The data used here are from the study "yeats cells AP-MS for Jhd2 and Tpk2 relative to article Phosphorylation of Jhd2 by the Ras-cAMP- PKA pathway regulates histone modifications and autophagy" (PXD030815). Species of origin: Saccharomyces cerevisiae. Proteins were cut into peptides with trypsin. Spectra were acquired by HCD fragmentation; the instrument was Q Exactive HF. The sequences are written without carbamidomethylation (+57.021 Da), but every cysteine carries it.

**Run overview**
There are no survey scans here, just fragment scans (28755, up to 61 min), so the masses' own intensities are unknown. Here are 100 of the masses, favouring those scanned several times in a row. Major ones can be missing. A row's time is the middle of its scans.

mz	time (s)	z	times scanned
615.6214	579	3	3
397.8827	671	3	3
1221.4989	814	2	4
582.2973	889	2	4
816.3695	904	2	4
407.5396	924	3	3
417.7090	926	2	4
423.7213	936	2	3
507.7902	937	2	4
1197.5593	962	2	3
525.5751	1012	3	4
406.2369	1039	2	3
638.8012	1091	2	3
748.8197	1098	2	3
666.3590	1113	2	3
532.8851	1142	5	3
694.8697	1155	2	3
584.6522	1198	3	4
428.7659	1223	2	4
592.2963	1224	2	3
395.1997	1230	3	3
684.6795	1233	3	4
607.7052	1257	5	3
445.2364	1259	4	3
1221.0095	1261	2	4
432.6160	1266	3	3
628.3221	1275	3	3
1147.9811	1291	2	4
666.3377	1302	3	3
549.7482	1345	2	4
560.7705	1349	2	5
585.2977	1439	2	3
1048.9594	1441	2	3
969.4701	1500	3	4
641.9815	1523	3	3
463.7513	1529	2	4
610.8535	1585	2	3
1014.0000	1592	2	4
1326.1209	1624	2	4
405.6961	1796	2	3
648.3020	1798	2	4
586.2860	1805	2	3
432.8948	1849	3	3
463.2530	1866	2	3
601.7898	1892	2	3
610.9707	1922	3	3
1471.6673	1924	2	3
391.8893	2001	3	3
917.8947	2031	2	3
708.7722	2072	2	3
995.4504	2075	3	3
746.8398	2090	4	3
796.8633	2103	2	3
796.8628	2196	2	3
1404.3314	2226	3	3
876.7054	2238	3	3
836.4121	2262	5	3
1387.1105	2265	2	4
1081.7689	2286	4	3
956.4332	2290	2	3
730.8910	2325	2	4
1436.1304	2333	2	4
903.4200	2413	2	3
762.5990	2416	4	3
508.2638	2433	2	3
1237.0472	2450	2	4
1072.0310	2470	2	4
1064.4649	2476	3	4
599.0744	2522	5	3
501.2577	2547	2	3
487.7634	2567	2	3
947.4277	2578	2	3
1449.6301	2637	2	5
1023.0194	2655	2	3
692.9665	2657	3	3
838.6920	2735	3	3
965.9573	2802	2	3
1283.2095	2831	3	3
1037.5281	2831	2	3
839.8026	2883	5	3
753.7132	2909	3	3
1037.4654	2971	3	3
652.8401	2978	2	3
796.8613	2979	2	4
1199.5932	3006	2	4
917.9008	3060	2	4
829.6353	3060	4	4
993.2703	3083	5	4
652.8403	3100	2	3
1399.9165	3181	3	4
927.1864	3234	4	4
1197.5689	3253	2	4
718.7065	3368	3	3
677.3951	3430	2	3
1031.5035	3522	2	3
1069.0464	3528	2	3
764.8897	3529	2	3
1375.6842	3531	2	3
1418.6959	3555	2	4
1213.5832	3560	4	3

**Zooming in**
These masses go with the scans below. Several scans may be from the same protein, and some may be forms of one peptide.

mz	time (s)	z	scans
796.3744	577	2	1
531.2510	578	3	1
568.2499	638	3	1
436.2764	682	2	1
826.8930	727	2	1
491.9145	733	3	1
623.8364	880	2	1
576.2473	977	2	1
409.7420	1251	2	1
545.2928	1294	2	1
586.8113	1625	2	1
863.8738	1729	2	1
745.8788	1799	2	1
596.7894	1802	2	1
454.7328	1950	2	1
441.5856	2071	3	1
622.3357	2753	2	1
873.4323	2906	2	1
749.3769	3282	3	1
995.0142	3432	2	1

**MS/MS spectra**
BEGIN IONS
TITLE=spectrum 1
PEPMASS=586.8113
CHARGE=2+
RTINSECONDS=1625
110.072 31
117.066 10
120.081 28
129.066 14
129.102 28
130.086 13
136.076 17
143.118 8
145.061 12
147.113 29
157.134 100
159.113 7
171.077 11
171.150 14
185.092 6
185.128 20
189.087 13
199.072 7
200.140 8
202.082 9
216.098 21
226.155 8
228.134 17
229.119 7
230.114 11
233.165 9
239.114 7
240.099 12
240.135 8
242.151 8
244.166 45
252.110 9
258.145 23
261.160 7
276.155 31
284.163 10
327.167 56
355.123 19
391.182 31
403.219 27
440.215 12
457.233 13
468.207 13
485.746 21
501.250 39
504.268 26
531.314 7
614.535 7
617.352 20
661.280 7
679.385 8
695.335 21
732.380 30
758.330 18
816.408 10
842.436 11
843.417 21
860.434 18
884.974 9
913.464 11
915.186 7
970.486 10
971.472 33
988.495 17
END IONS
Peptide: AIQQDLLDEK
Certainty: 99%
Protein: Saccharopepsin (PEP4, P07267)
Identified fragments:
157.13: a2
971.47: y8-NH3
391.18: y3
276.16: y2
732.38: y6
147.11: y1
129.10: y1-H2O
504.27: y4
258.15: y2-H2O
485.75: y8-H2O^2
843.42: y7-NH3
617.35: y5
185.13: b2
860.43: y7
988.50: y8
130.09: y1-NH3
970.49: y8-H2O

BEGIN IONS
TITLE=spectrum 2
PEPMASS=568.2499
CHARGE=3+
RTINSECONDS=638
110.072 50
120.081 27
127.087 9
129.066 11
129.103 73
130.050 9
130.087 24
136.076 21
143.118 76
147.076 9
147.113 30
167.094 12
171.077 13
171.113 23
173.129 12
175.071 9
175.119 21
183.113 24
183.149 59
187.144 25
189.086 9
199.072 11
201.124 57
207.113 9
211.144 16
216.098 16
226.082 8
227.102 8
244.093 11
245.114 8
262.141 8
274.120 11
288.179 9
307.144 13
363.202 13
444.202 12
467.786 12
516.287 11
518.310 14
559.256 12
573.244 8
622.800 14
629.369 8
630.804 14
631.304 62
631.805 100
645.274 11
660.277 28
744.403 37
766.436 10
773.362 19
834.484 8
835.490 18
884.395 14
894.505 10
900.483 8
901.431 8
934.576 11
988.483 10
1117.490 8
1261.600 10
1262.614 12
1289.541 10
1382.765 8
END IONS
Peptide: AVNEGDSEQLSEHCK
Certainty: 99%
Protein: Alpha-soluble NSF attachment protein (SEC17, P32602)
Identified fragments:
143.12: a2
129.10: y1-H2O
110.07: imm H
147.11: y1
660.28: y5
130.09: y1-NH3
171.11: b2
773.36: y6
884.40: y7-NH3
307.14: y2
444.20: y3
559.26: y9^2
645.27: y11^2
1289.54: y11
573.24: y4
1117.49: y9

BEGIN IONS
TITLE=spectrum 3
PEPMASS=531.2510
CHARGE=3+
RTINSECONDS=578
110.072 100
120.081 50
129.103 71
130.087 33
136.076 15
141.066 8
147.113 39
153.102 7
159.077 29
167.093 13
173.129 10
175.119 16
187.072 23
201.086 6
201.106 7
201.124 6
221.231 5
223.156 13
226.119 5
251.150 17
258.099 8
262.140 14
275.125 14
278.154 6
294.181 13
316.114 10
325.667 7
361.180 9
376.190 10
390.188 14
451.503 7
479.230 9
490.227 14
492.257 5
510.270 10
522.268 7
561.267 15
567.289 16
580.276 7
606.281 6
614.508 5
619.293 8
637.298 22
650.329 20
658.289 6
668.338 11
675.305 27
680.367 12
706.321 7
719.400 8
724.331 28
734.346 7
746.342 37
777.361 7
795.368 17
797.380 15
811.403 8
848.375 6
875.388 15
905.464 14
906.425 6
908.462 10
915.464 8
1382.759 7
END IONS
Peptide: HISTAGTEASGTSNMK
Certainty: 99%
Protein: Glycogen phosphorylase (GPH1, P06738)
Identified fragments:
110.07: imm H
129.10: y1-H2O
147.11: y1
130.09: y1-NH3
159.08: int. GT
724.33: y7
637.30: y6
650.33: b7-H2O
795.37: y8
251.15: b2
567.29: b6
797.38: b8
390.19: b8-H2O^2
223.16: a2
668.34: b7
510.27: b5
173.13: int. IS-CO
479.23: y4
141.07: int. GT-H2O
619.29: y6-H2O
580.28: y5
325.67: b7-H2O^2
777.36: y8-H2O
706.32: y7-H2O
201.12: int. IS
278.15: y2
201.09: int. EA
492.26: b5-H2O

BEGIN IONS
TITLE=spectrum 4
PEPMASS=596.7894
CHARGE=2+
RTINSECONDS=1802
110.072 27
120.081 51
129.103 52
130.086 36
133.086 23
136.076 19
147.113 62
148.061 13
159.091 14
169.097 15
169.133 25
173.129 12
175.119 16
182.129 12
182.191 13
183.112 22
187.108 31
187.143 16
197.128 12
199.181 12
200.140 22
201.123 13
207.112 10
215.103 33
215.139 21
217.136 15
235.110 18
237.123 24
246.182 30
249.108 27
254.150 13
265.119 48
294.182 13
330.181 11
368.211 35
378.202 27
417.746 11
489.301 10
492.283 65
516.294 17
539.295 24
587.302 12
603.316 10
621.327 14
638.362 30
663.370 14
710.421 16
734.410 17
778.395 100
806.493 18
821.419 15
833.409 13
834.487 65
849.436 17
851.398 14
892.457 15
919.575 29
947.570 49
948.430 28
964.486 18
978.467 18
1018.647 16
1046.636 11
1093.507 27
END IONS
Peptide: VDEDLEPTFK
Certainty: 99%
Protein: Serine/threonine-protein phosphatase PP1-1 (SIT4, P20604)
Identified fragments:
492.28: y4
147.11: y1
129.10: y1-H2O
120.08: imm F
130.09: y1-NH3
215.10: b2
187.11: a2
378.20: y3-NH3
1093.51: y9
849.44: y7
734.41: y6
621.33: y5
294.18: y2
603.32: y5-H2O

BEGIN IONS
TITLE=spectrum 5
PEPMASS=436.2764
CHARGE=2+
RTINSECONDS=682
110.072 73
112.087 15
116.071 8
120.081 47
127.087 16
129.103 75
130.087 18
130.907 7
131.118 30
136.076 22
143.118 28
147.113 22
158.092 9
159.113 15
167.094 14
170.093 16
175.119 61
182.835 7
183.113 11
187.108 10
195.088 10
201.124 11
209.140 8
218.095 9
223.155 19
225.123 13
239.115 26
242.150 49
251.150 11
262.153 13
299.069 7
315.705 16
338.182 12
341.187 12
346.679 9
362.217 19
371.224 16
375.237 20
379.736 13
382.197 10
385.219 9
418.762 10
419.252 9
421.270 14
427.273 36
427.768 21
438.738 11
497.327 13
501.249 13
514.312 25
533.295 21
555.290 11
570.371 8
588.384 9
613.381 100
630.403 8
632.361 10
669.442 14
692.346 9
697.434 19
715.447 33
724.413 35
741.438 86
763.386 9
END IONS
Peptide: QIRVLSR
Certainty: 40%
Other possibilities: IQRVLSR (40%)
The order of two neighbouring residues is in doubt.
Protein: Serine/threonine-protein phosphatase PP1-1 (SIT4, P20604), if the peptide is right
Identified fragments, assuming the first:
613.38: y5-NH3
175.12: y1
242.15: b2
427.27: precursor-H2O^2
427.77: precursor-NH3^2
375.24: y3
697.43: b6
315.71: y5^2
112.09: imm R-NH3
669.44: a6
262.15: y2
497.33: b4
225.12: b2-NH3
158.09: y1-NH3
630.40: y5

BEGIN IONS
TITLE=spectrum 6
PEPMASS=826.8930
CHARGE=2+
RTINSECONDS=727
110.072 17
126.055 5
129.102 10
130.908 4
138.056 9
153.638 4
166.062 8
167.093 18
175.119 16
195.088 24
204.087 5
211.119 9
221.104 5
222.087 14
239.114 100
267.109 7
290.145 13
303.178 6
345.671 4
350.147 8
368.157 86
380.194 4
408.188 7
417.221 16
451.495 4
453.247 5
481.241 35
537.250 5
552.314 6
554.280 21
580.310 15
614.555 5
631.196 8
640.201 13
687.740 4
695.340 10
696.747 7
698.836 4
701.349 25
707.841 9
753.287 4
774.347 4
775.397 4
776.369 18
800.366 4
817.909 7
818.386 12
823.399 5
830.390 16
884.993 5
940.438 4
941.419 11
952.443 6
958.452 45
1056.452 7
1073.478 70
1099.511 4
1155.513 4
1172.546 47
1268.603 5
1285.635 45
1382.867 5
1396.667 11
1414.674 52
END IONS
Peptide: THELVDQEFHNQR
Certainty: 99%
Protein: Glycogen phosphorylase (GPH1, P06738)
Identified fragments:
239.11: b2
368.16: b3
1073.48: y8
1414.67: y11
1172.55: y9
958.45: y7
1285.64: y10
481.24: b4
701.35: y5
554.28: y4
776.37: y12^2
110.07: imm H
417.22: y3
175.12: y1
830.39: y6
580.31: b5
818.39: precursor-NH3^2
941.42: y7-NH3
1396.67: y11-H2O
695.34: b6
707.84: y11^2
211.12: a2
350.15: b3-H2O
1056.45: y8-NH3
267.11: int. HE
552.31: a5
303.18: y2
952.44: b8
823.40: b7
453.25: a4
1268.60: y10-NH3
221.10: b2-H2O
1155.51: y9-NH3
698.84: y11-H2O^2
1099.51: b9
380.19: int. HEL
940.44: y7-H2O

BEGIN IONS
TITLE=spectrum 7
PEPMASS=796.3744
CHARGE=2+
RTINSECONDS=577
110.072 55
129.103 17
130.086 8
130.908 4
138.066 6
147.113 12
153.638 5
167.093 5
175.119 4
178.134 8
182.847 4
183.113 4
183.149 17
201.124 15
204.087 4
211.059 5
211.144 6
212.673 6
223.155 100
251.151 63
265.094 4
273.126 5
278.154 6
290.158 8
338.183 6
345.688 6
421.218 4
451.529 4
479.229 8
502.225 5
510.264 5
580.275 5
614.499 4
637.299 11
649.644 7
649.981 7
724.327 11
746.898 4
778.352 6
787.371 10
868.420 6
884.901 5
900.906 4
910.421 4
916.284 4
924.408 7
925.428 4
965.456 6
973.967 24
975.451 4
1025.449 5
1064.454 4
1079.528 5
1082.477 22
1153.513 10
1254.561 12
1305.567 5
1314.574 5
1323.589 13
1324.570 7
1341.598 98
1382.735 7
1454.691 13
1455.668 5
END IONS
The same neutral mass as scan 3, in a different charge state and at about the same time. Shared peaks include that scan's b2, b5, y1, y2, y4, y5, y6 and y7.
Peptide: HISTAGTEASGTSNMK
Certainty: 99%
Protein: Glycogen phosphorylase (GPH1, P06738)
Identified fragments:
223.16: a2
1341.60: y14
251.15: b2
110.07: imm H
1082.48: y11
129.10: y1-H2O
201.12: int. IS
1323.59: y14-H2O
1454.69: y15
1254.56: y13
147.11: y1
637.30: y6
724.33: y7
787.37: precursor-H2O^2
1153.51: y12
479.23: y4
130.09: y1-NH3
924.41: y9
1324.57: y14-NH3
278.15: y2
338.18: b3
868.42: b9
510.26: b5
1025.45: y10
580.28: y5
1314.57: b14
1064.45: y11-H2O
183.11: int. IS-H2O
421.22: b4-H2O

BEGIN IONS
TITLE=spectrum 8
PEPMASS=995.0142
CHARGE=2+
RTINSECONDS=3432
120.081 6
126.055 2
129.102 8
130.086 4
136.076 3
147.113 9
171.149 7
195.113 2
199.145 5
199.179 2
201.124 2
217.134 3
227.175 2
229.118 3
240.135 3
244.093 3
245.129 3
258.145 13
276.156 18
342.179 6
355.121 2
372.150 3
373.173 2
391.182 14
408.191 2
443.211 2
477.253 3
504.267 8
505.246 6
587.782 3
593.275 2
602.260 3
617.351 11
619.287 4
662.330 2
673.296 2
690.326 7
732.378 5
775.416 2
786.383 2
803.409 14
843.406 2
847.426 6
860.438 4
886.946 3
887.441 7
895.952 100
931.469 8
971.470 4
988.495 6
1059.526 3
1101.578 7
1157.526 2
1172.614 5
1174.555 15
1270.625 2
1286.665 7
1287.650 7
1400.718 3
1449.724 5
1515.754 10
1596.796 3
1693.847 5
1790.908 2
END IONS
Relative to scan 1, the neutral mass is about 816.41 Da heavier. Recurring here: that scan's y1, y2, y3, y4, y5, y6, y7 and y8.
Peptide: VVPPFYNAIQQDLLDEK
Certainty: 90%
Protein: Saccharopepsin (PEP4, P07267)
Identified fragments:
895.95: y15^2
276.16: y2
391.18: y3
258.15: y2-H2O
617.35: y5
147.11: y1
504.27: y4
129.10: y1-H2O
690.33: int. PPFYNA
171.15: a2
1286.67: y11
887.44: y15-NH3^2
1101.58: y9
988.50: y8
342.18: int. PPF
847.43: y14^2
120.08: imm F
505.25: int. PPFY
199.15: b2
1693.85: y14
1449.72: y12
732.38: y6
1172.61: y10
619.29: int. PPFYN
971.47: y8-NH3
130.09: y1-NH3
860.44: y7
217.13: int. PF-CO
245.13: int. PF
1596.80: y13
886.95: y15-H2O^2
244.09: int. QD
136.08: imm Y
372.15: int. QQD
229.12: int. DL
593.28: int. PFYNA
1790.91: y15
201.12: int. DL-CO
195.11: int. PP
843.41: y7-NH3
227.18: int. LL
373.17: y3-H2O
408.19: int. PFY
199.18: int. LL-CO

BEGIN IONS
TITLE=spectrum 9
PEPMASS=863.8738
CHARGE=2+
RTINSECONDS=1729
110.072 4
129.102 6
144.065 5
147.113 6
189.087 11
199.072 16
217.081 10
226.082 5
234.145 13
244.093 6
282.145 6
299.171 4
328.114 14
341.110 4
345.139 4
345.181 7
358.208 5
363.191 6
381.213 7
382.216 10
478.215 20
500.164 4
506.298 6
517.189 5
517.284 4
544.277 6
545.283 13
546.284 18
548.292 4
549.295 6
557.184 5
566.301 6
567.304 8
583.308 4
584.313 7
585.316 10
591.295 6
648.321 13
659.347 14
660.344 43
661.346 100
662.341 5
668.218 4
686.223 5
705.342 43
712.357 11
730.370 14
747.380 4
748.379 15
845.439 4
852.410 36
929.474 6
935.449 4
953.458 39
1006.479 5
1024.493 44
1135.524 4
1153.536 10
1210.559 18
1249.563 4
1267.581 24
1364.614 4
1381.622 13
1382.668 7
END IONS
Peptide: DTENGGEATFGGIDESK
Certainty: 99%
Protein: Saccharopepsin (PEP4, P07267)
Identified fragments:
1024.49: y10
705.34: y7
953.46: y9
852.41: y8
1267.58: y13
478.22: y4
1210.56: y12
199.07: b2-H2O
328.11: b3-H2O
234.15: y2
648.32: y6
1381.62: y14
189.09: a2
1153.54: y11
217.08: b2
345.18: y3-H2O
244.09: int. EN
129.10: y1-H2O
363.19: y3
591.30: y5
147.11: y1
686.22: b7-NH3
517.19: b5
226.08: int. EN-H2O
557.18: b6-NH3
1006.48: y10-H2O
1135.52: y11-H2O
935.45: y9-H2O
1249.56: y13-H2O
500.16: b5-NH3
345.14: int. TEN

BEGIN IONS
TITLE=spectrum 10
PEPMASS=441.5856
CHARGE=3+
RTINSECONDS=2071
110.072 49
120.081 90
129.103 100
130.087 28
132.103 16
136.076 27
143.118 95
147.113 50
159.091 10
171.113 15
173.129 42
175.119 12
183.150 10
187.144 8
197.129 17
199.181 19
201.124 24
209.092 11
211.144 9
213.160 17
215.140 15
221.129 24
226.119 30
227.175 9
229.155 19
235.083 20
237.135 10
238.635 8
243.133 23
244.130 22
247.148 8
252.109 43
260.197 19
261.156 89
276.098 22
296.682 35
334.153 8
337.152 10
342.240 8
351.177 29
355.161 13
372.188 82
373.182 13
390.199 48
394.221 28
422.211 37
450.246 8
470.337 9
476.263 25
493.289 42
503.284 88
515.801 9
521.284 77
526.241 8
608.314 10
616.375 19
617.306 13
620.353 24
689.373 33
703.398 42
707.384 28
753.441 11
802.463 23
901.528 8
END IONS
Peptide: GLNHVVSLIENK
Certainty: 99%
Protein: Large ribosomal subunit protein eL8B (RPL8B, P29453)
Identified fragments:
129.10: y1-H2O
143.12: a2
261.16: y2
503.28: y4
372.19: y3-H2O
521.28: b5
147.11: y1
110.07: imm H
390.20: y3
252.11: int. NH
493.29: a5
173.13: int. SL-CO
703.40: y6
422.21: b4
689.37: b7-H2O
351.18: int. NHV
130.09: y1-NH3
394.22: a4
707.38: b7
201.12: int. SL
620.35: b6
243.13: int. IE
802.46: y7
244.13: y2-NH3
199.18: int. LI-CO
171.11: b2
215.14: int. IE-CO
237.14: int. HV
227.18: int. LI
450.25: int. NHVV
901.53: y8

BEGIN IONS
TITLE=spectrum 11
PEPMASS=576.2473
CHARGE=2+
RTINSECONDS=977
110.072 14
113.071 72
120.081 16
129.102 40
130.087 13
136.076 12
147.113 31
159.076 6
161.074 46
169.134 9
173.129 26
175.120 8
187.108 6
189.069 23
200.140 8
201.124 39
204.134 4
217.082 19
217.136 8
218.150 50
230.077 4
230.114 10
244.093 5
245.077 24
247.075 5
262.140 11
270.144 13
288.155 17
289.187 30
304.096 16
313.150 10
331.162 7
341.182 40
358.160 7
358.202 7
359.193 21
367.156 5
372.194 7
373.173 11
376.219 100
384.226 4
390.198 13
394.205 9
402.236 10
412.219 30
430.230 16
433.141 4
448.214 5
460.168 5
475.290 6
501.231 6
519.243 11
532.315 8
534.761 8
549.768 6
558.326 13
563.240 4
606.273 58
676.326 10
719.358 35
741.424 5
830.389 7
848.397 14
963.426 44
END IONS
Peptide: GMDELSEQDK
Certainty: 99%
Protein: ATP synthase subunit beta, mitochondrial (ATP2, P00830)
Identified fragments:
606.27: y5
161.07: a2
963.43: y8
129.10: y1-H2O
719.36: y6
147.11: y1
189.07: b2
304.10: b3
848.40: y7
130.09: y1-NH3
390.20: y3
519.24: y4
373.17: y3-NH3
262.14: y2
830.39: y7-H2O
358.16: int. DEL
501.23: y4-H2O
460.17: int. SEQD
433.14: b4

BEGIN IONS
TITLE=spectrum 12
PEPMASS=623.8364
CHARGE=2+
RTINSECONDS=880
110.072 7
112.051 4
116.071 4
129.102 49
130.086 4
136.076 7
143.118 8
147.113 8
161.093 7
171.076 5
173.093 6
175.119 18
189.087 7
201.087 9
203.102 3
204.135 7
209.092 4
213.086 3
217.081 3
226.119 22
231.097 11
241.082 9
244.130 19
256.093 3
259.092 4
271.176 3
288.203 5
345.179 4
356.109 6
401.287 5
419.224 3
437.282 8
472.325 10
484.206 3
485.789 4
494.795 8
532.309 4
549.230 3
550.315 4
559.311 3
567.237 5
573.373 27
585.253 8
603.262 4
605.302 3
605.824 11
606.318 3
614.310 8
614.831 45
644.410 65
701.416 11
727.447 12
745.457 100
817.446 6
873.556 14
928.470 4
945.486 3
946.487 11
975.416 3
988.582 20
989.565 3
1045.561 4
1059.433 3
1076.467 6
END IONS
Peptide: EEDKTATAILR
Certainty: 99%
Protein: Cell division control protein 48 (CDC48, P25694)
Identified fragments:
745.46: y7
644.41: y6
614.83: precursor-H2O^2
573.37: y5
988.58: y9
244.13: int. DK
175.12: y1
873.56: y8
727.45: y7-H2O
231.10: a2
472.33: y4
241.08: b2-H2O
494.80: y9^2
585.25: b5-H2O
437.28: y8^2
356.11: b3-H2O
173.09: int. TA
288.20: y2
401.29: y3
485.79: y9-H2O^2
259.09: b2
550.32: y10-H2O^2
603.26: b5
345.18: int. DKT
271.18: y2-NH3
484.21: b4-H2O
559.31: y10^2

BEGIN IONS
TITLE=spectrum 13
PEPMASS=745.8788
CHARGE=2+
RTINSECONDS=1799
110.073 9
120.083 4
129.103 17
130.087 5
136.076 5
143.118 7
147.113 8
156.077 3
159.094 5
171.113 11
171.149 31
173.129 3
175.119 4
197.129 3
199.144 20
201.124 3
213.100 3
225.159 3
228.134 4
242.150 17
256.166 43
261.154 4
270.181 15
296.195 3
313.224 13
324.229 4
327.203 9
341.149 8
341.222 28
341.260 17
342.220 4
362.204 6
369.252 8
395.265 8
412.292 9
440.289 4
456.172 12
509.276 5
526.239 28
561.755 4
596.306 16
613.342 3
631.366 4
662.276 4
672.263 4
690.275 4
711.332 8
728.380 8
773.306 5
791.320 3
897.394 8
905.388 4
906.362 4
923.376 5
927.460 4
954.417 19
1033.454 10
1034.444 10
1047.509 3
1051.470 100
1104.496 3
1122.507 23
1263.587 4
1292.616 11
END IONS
Peptide: VVGLAPGGEDSFTNK
Certainty: 99%
Protein: Asparagine--tRNA ligase, cytoplasmic (DED81, P38707)
Identified fragments:
1051.47: y10
256.17: b3
171.15: a2
526.24: y10^2
1122.51: y11
199.14: b2
954.42: y9
129.10: y1-H2O
242.15: int. GLA
596.31: y5
270.18: int. VGL
456.17: int. PGGED
1292.62: y13
171.11: int. GL
1034.44: y10-NH3
1033.45: y10-H2O
412.29: a5
369.25: b4
341.15: int. PGGE
147.11: y1
897.39: y8
711.33: y6
143.12: int. GL-CO
362.20: y3
509.28: y4
130.09: y1-NH3
440.29: b5
120.08: imm F
561.76: y11^2
261.15: y2
1104.50: y11-H2O

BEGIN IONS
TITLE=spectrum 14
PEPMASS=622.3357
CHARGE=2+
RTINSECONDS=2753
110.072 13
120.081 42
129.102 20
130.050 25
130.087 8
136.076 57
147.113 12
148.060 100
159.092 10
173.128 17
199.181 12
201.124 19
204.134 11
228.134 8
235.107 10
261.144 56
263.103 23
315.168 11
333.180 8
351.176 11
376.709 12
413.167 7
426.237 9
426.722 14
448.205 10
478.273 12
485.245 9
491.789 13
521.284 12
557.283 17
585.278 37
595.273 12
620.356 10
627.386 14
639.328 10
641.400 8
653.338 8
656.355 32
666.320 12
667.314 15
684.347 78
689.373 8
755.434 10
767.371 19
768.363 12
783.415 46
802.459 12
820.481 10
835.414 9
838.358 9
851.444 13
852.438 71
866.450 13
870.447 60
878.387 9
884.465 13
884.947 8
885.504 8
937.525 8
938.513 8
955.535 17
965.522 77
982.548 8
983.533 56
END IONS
Peptide: YGLNHVVSLIE
Certainty: 99%
Protein: Large ribosomal subunit protein eL8B (RPL8B, P29453)
Identified fragments:
148.06: y1
684.35: b6
965.52: b9-H2O
852.44: b8-H2O
870.45: b8
136.08: imm Y
983.53: b9
261.14: y2
783.42: b7
585.28: b5
656.36: a6
130.05: y1-H2O
201.12: int. SL
955.54: a9
557.28: a5
173.13: int. SL-CO
667.31: b6-NH3
426.72: b8-H2O^2
110.07: imm H
351.18: int. NHV
228.13: int. LN

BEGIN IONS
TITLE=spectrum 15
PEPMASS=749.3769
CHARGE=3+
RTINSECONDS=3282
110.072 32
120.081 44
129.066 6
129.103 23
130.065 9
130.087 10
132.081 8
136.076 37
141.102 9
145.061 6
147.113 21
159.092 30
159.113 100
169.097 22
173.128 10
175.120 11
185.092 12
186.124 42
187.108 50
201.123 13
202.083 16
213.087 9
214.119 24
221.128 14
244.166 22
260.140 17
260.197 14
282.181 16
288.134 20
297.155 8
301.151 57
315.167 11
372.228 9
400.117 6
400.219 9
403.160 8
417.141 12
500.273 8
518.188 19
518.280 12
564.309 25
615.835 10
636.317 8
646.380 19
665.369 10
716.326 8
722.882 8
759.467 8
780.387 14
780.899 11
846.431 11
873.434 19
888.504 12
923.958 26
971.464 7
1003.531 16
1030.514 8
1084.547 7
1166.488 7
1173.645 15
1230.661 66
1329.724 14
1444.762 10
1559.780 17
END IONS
Peptide: SVNVTWDDVGGLDEIKEELK
Certainty: 99%
Protein: Cell division control protein 48 (CDC48, P25694)
Identified fragments:
159.11: a2
1230.66: y11
301.15: b3
187.11: b2
186.12: int. VN-CO
159.09: imm W
923.96: y16^2
214.12: int. VN
129.10: y1-H2O
169.10: b2-H2O
147.11: y1
288.13: int. TW
873.43: y15^2
646.38: y5
518.19: int. TWDD
260.14: int. TW-CO
1559.78: y14
1003.53: y8
1173.65: y10
780.39: y14^2
1329.72: y12
260.20: y2
201.12: int. VT
518.28: y4
888.50: y7
417.14: int. WDD
315.17: int. NVT
615.84: y11^2
1444.76: y13
665.37: y12^2
173.13: int. VT-CO
130.09: y1-NH3
400.22: b4
500.27: y4-H2O
759.47: y6
403.16: int. TWD
722.88: y13^2
1030.51: y18^2
297.16: int. NVT-H2O

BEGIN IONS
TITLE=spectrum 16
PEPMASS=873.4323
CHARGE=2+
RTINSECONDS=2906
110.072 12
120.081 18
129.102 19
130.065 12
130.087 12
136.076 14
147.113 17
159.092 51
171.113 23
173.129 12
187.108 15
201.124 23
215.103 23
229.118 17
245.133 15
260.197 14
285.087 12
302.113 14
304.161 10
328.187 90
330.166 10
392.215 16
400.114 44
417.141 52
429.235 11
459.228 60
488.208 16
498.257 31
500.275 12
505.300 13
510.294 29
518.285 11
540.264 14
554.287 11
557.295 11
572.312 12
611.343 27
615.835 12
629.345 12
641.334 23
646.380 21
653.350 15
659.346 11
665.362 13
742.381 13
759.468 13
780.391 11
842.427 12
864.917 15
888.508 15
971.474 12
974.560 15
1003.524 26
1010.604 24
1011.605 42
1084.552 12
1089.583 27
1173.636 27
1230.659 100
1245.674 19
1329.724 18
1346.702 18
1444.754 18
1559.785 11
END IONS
Compared with scan 15, the neutral mass is about 500.26 Da lighter. The peaks in common include scan 15's y10, y11, y11^2, y12, y12^2, y13, y14 and y14^2.
Peptide: WDDVGGLDEIKEELK
Certainty: 99%
Protein: Cell division control protein 48 (CDC48, P25694)
Identified fragments:
1230.66: y11
417.14: b3
159.09: imm W
1173.64: y10
1003.52: y8
646.38: y5
129.10: y1-H2O
1444.75: y13
1329.72: y12
147.11: y1
864.92: precursor-NH3^2
888.51: y7
260.20: y2
302.11: b2
665.36: y12^2
759.47: y6
130.09: y1-NH3
500.28: y4-H2O
615.84: y11^2
629.35: y5-NH3
518.29: y4
1559.79: y14
780.39: y14^2

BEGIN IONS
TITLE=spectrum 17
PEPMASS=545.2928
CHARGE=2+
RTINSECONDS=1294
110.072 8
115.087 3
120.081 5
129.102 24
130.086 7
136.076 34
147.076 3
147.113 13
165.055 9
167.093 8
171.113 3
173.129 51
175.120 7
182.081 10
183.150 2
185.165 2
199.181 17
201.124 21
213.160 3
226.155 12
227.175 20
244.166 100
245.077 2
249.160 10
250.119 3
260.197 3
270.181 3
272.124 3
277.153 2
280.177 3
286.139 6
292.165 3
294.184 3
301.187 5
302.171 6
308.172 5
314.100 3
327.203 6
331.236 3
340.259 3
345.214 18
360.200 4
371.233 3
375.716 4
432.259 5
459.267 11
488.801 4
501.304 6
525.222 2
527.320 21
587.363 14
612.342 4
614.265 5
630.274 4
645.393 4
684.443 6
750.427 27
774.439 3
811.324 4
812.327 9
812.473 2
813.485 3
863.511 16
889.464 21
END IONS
Peptide: SIDESVQAIK
Certainty: 90%
Protein: Bifunctional purine biosynthetic protein ADE5,7 (ADE57, P07244)
Identified fragments:
173.13: a2
129.10: y1-H2O
201.12: b2
889.46: y8
147.11: y1
130.09: y1-NH3
645.39: y6
774.44: y7
331.24: y3
260.20: y2

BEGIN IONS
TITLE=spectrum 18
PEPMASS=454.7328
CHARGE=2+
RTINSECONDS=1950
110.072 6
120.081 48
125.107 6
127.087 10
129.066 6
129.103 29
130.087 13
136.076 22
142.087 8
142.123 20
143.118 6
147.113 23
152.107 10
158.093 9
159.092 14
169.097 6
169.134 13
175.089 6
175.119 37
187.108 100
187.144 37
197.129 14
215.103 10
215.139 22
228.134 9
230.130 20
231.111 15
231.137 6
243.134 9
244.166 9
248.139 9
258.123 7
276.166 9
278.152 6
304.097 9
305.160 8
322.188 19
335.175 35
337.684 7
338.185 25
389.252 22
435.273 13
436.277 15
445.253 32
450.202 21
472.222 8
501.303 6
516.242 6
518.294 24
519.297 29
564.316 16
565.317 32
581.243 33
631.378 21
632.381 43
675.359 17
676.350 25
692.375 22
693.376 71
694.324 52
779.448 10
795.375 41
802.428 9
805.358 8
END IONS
Peptide: LTLMDGMK
Certainty: 99%
Protein: Cell division control protein 48 (CDC48, P25694)
Identified fragments:
694.32: y6
795.38: y7
187.14: a2
335.18: y3
581.24: y5
129.10: y1-H2O
147.11: y1
215.14: b2
450.20: y4
197.13: b2-H2O
130.09: y1-NH3
304.10: int. MDG
278.15: y2

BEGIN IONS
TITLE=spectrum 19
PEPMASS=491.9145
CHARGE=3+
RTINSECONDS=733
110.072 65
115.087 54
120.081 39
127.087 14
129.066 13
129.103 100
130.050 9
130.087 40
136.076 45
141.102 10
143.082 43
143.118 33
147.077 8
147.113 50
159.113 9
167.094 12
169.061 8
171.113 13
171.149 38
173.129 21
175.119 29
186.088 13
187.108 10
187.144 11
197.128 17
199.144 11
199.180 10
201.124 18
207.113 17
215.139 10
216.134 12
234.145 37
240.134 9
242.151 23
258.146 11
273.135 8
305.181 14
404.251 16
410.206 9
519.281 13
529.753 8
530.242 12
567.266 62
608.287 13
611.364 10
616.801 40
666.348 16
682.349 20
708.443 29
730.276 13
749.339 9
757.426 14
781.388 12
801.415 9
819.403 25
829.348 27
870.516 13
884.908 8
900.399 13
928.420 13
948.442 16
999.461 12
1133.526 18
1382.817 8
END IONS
Peptide: AAVVGQEHYDVASK
Certainty: 99%
Protein: ATP synthase subunit beta, mitochondrial (ATP2, P00830)
Identified fragments:
129.10: y1-H2O
110.07: imm H
567.27: y10^2
115.09: a2
147.11: y1
136.08: imm Y
143.08: b2
616.80: y11^2
130.09: y1-NH3
171.15: int. VV-CO
234.15: y2
143.12: int. AV-CO
819.40: y7
242.15: b3
682.35: y6
1133.53: y10
404.25: y4
948.44: y8
305.18: y3
171.11: int. AV
608.29: y11-NH3^2
186.09: int. GQ
519.28: y5
530.24: y9-NH3^2
216.13: y2-H2O
199.14: int. VV
258.15: int. VAS
410.21: y7^2
240.13: int. VAS-H2O
529.75: y9-H2O^2

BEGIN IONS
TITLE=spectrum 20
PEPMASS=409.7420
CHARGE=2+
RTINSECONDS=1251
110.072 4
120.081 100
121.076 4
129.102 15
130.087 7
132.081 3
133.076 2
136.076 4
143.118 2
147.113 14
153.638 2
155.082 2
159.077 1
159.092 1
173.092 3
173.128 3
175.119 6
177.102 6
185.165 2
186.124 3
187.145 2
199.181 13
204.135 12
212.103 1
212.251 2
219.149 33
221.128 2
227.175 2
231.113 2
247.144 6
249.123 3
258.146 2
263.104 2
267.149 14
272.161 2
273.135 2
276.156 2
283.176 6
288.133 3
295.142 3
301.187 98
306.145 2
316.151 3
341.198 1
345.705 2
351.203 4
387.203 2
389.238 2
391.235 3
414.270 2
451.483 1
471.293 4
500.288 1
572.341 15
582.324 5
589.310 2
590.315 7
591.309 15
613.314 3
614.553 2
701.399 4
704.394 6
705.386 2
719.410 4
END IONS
Peptide: VFTGIPGK
Certainty: 99%
Protein: ATP synthase subunit beta, mitochondrial (ATP2, P00830)
Identified fragments:
120.08: imm F
301.19: y3
219.15: a2
129.10: y1-H2O
572.34: y6
147.11: y1
204.14: y2
130.09: y1-NH3
247.14: b2
283.18: y3-H2O
471.29: y5
719.41: y7
701.40: y7-H2O
351.20: y7-H2O^2
186.12: y2-H2O
288.13: int. FTG-H2O
249.12: int. FT
221.13: int. FT-CO
272.16: int. TGI
306.15: int. FTG
231.11: int. FT-H2O
155.08: int. PG
414.27: y4
387.20: b4-H2O
500.29: b5-H2O
159.08: int. TG

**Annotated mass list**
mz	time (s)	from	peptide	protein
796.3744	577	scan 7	HISTAGTEASGTSNMK	GPH1
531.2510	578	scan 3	HISTAGTEASGTSNMK	GPH1
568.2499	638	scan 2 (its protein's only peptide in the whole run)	AVNEGDSEQLSEHCK	SEC17 (rests on one peptide)
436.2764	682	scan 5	QIRVLSR (only a guess)	SIT4, if the peptide is right
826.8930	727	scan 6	THELVDQEFHNQR	GPH1
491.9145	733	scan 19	AAVVGQEHYDVASK	ATP2
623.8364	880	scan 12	EEDKTATAILR	CDC48
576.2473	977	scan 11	GMDELSEQDK	ATP2
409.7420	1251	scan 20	VFTGIPGK	ATP2
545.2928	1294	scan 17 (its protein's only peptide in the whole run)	SIDESVQAIK	ADE57 (rests on one peptide)
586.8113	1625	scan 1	AIQQDLLDEK	PEP4
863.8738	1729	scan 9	DTENGGEATFGGIDESK	PEP4
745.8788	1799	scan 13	VVGLAPGGEDSFTNK	DED81
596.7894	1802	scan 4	VDEDLEPTFK	SIT4
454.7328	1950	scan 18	LTLMDGMK	CDC48
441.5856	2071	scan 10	GLNHVVSLIENK	RPL8B
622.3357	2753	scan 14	YGLNHVVSLIE	RPL8B
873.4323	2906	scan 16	WDDVGGLDEIKEELK	CDC48
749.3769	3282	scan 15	SVNVTWDDVGGLDEIKEELK	CDC48
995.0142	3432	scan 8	VVPPFYNAIQQDLLDEK	PEP4

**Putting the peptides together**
- Scans 1, 8 and 9: 3 peptides of Saccharopepsin (PEP4, P07267). These scans cover residues 210-226 and 238-254 of its 405 residues.
- Scans 3, 6 and 7: 2 peptides of Glycogen phosphorylase (GPH1, P06738). These scans cover residues 736-751 and 853-865 of its 902 residues.
- Scans 10 and 14: 2 peptides of Large ribosomal subunit protein eL8B (RPL8B, P29453). These scans cover residues 134-146 of its 256 residues.
- Scans 11, 19 and 20: 3 peptides of ATP synthase subunit beta, mitochondrial (ATP2, P00830). These scans cover residues 393-406, 425-434 and 456-463 of its 511 residues.
- Scans 12, 15, 16 and 18: 4 peptides of Cell division control protein 48 (CDC48, P25694). These scans cover residues 18-28, 339-346 and 481-500 of its 835 residues.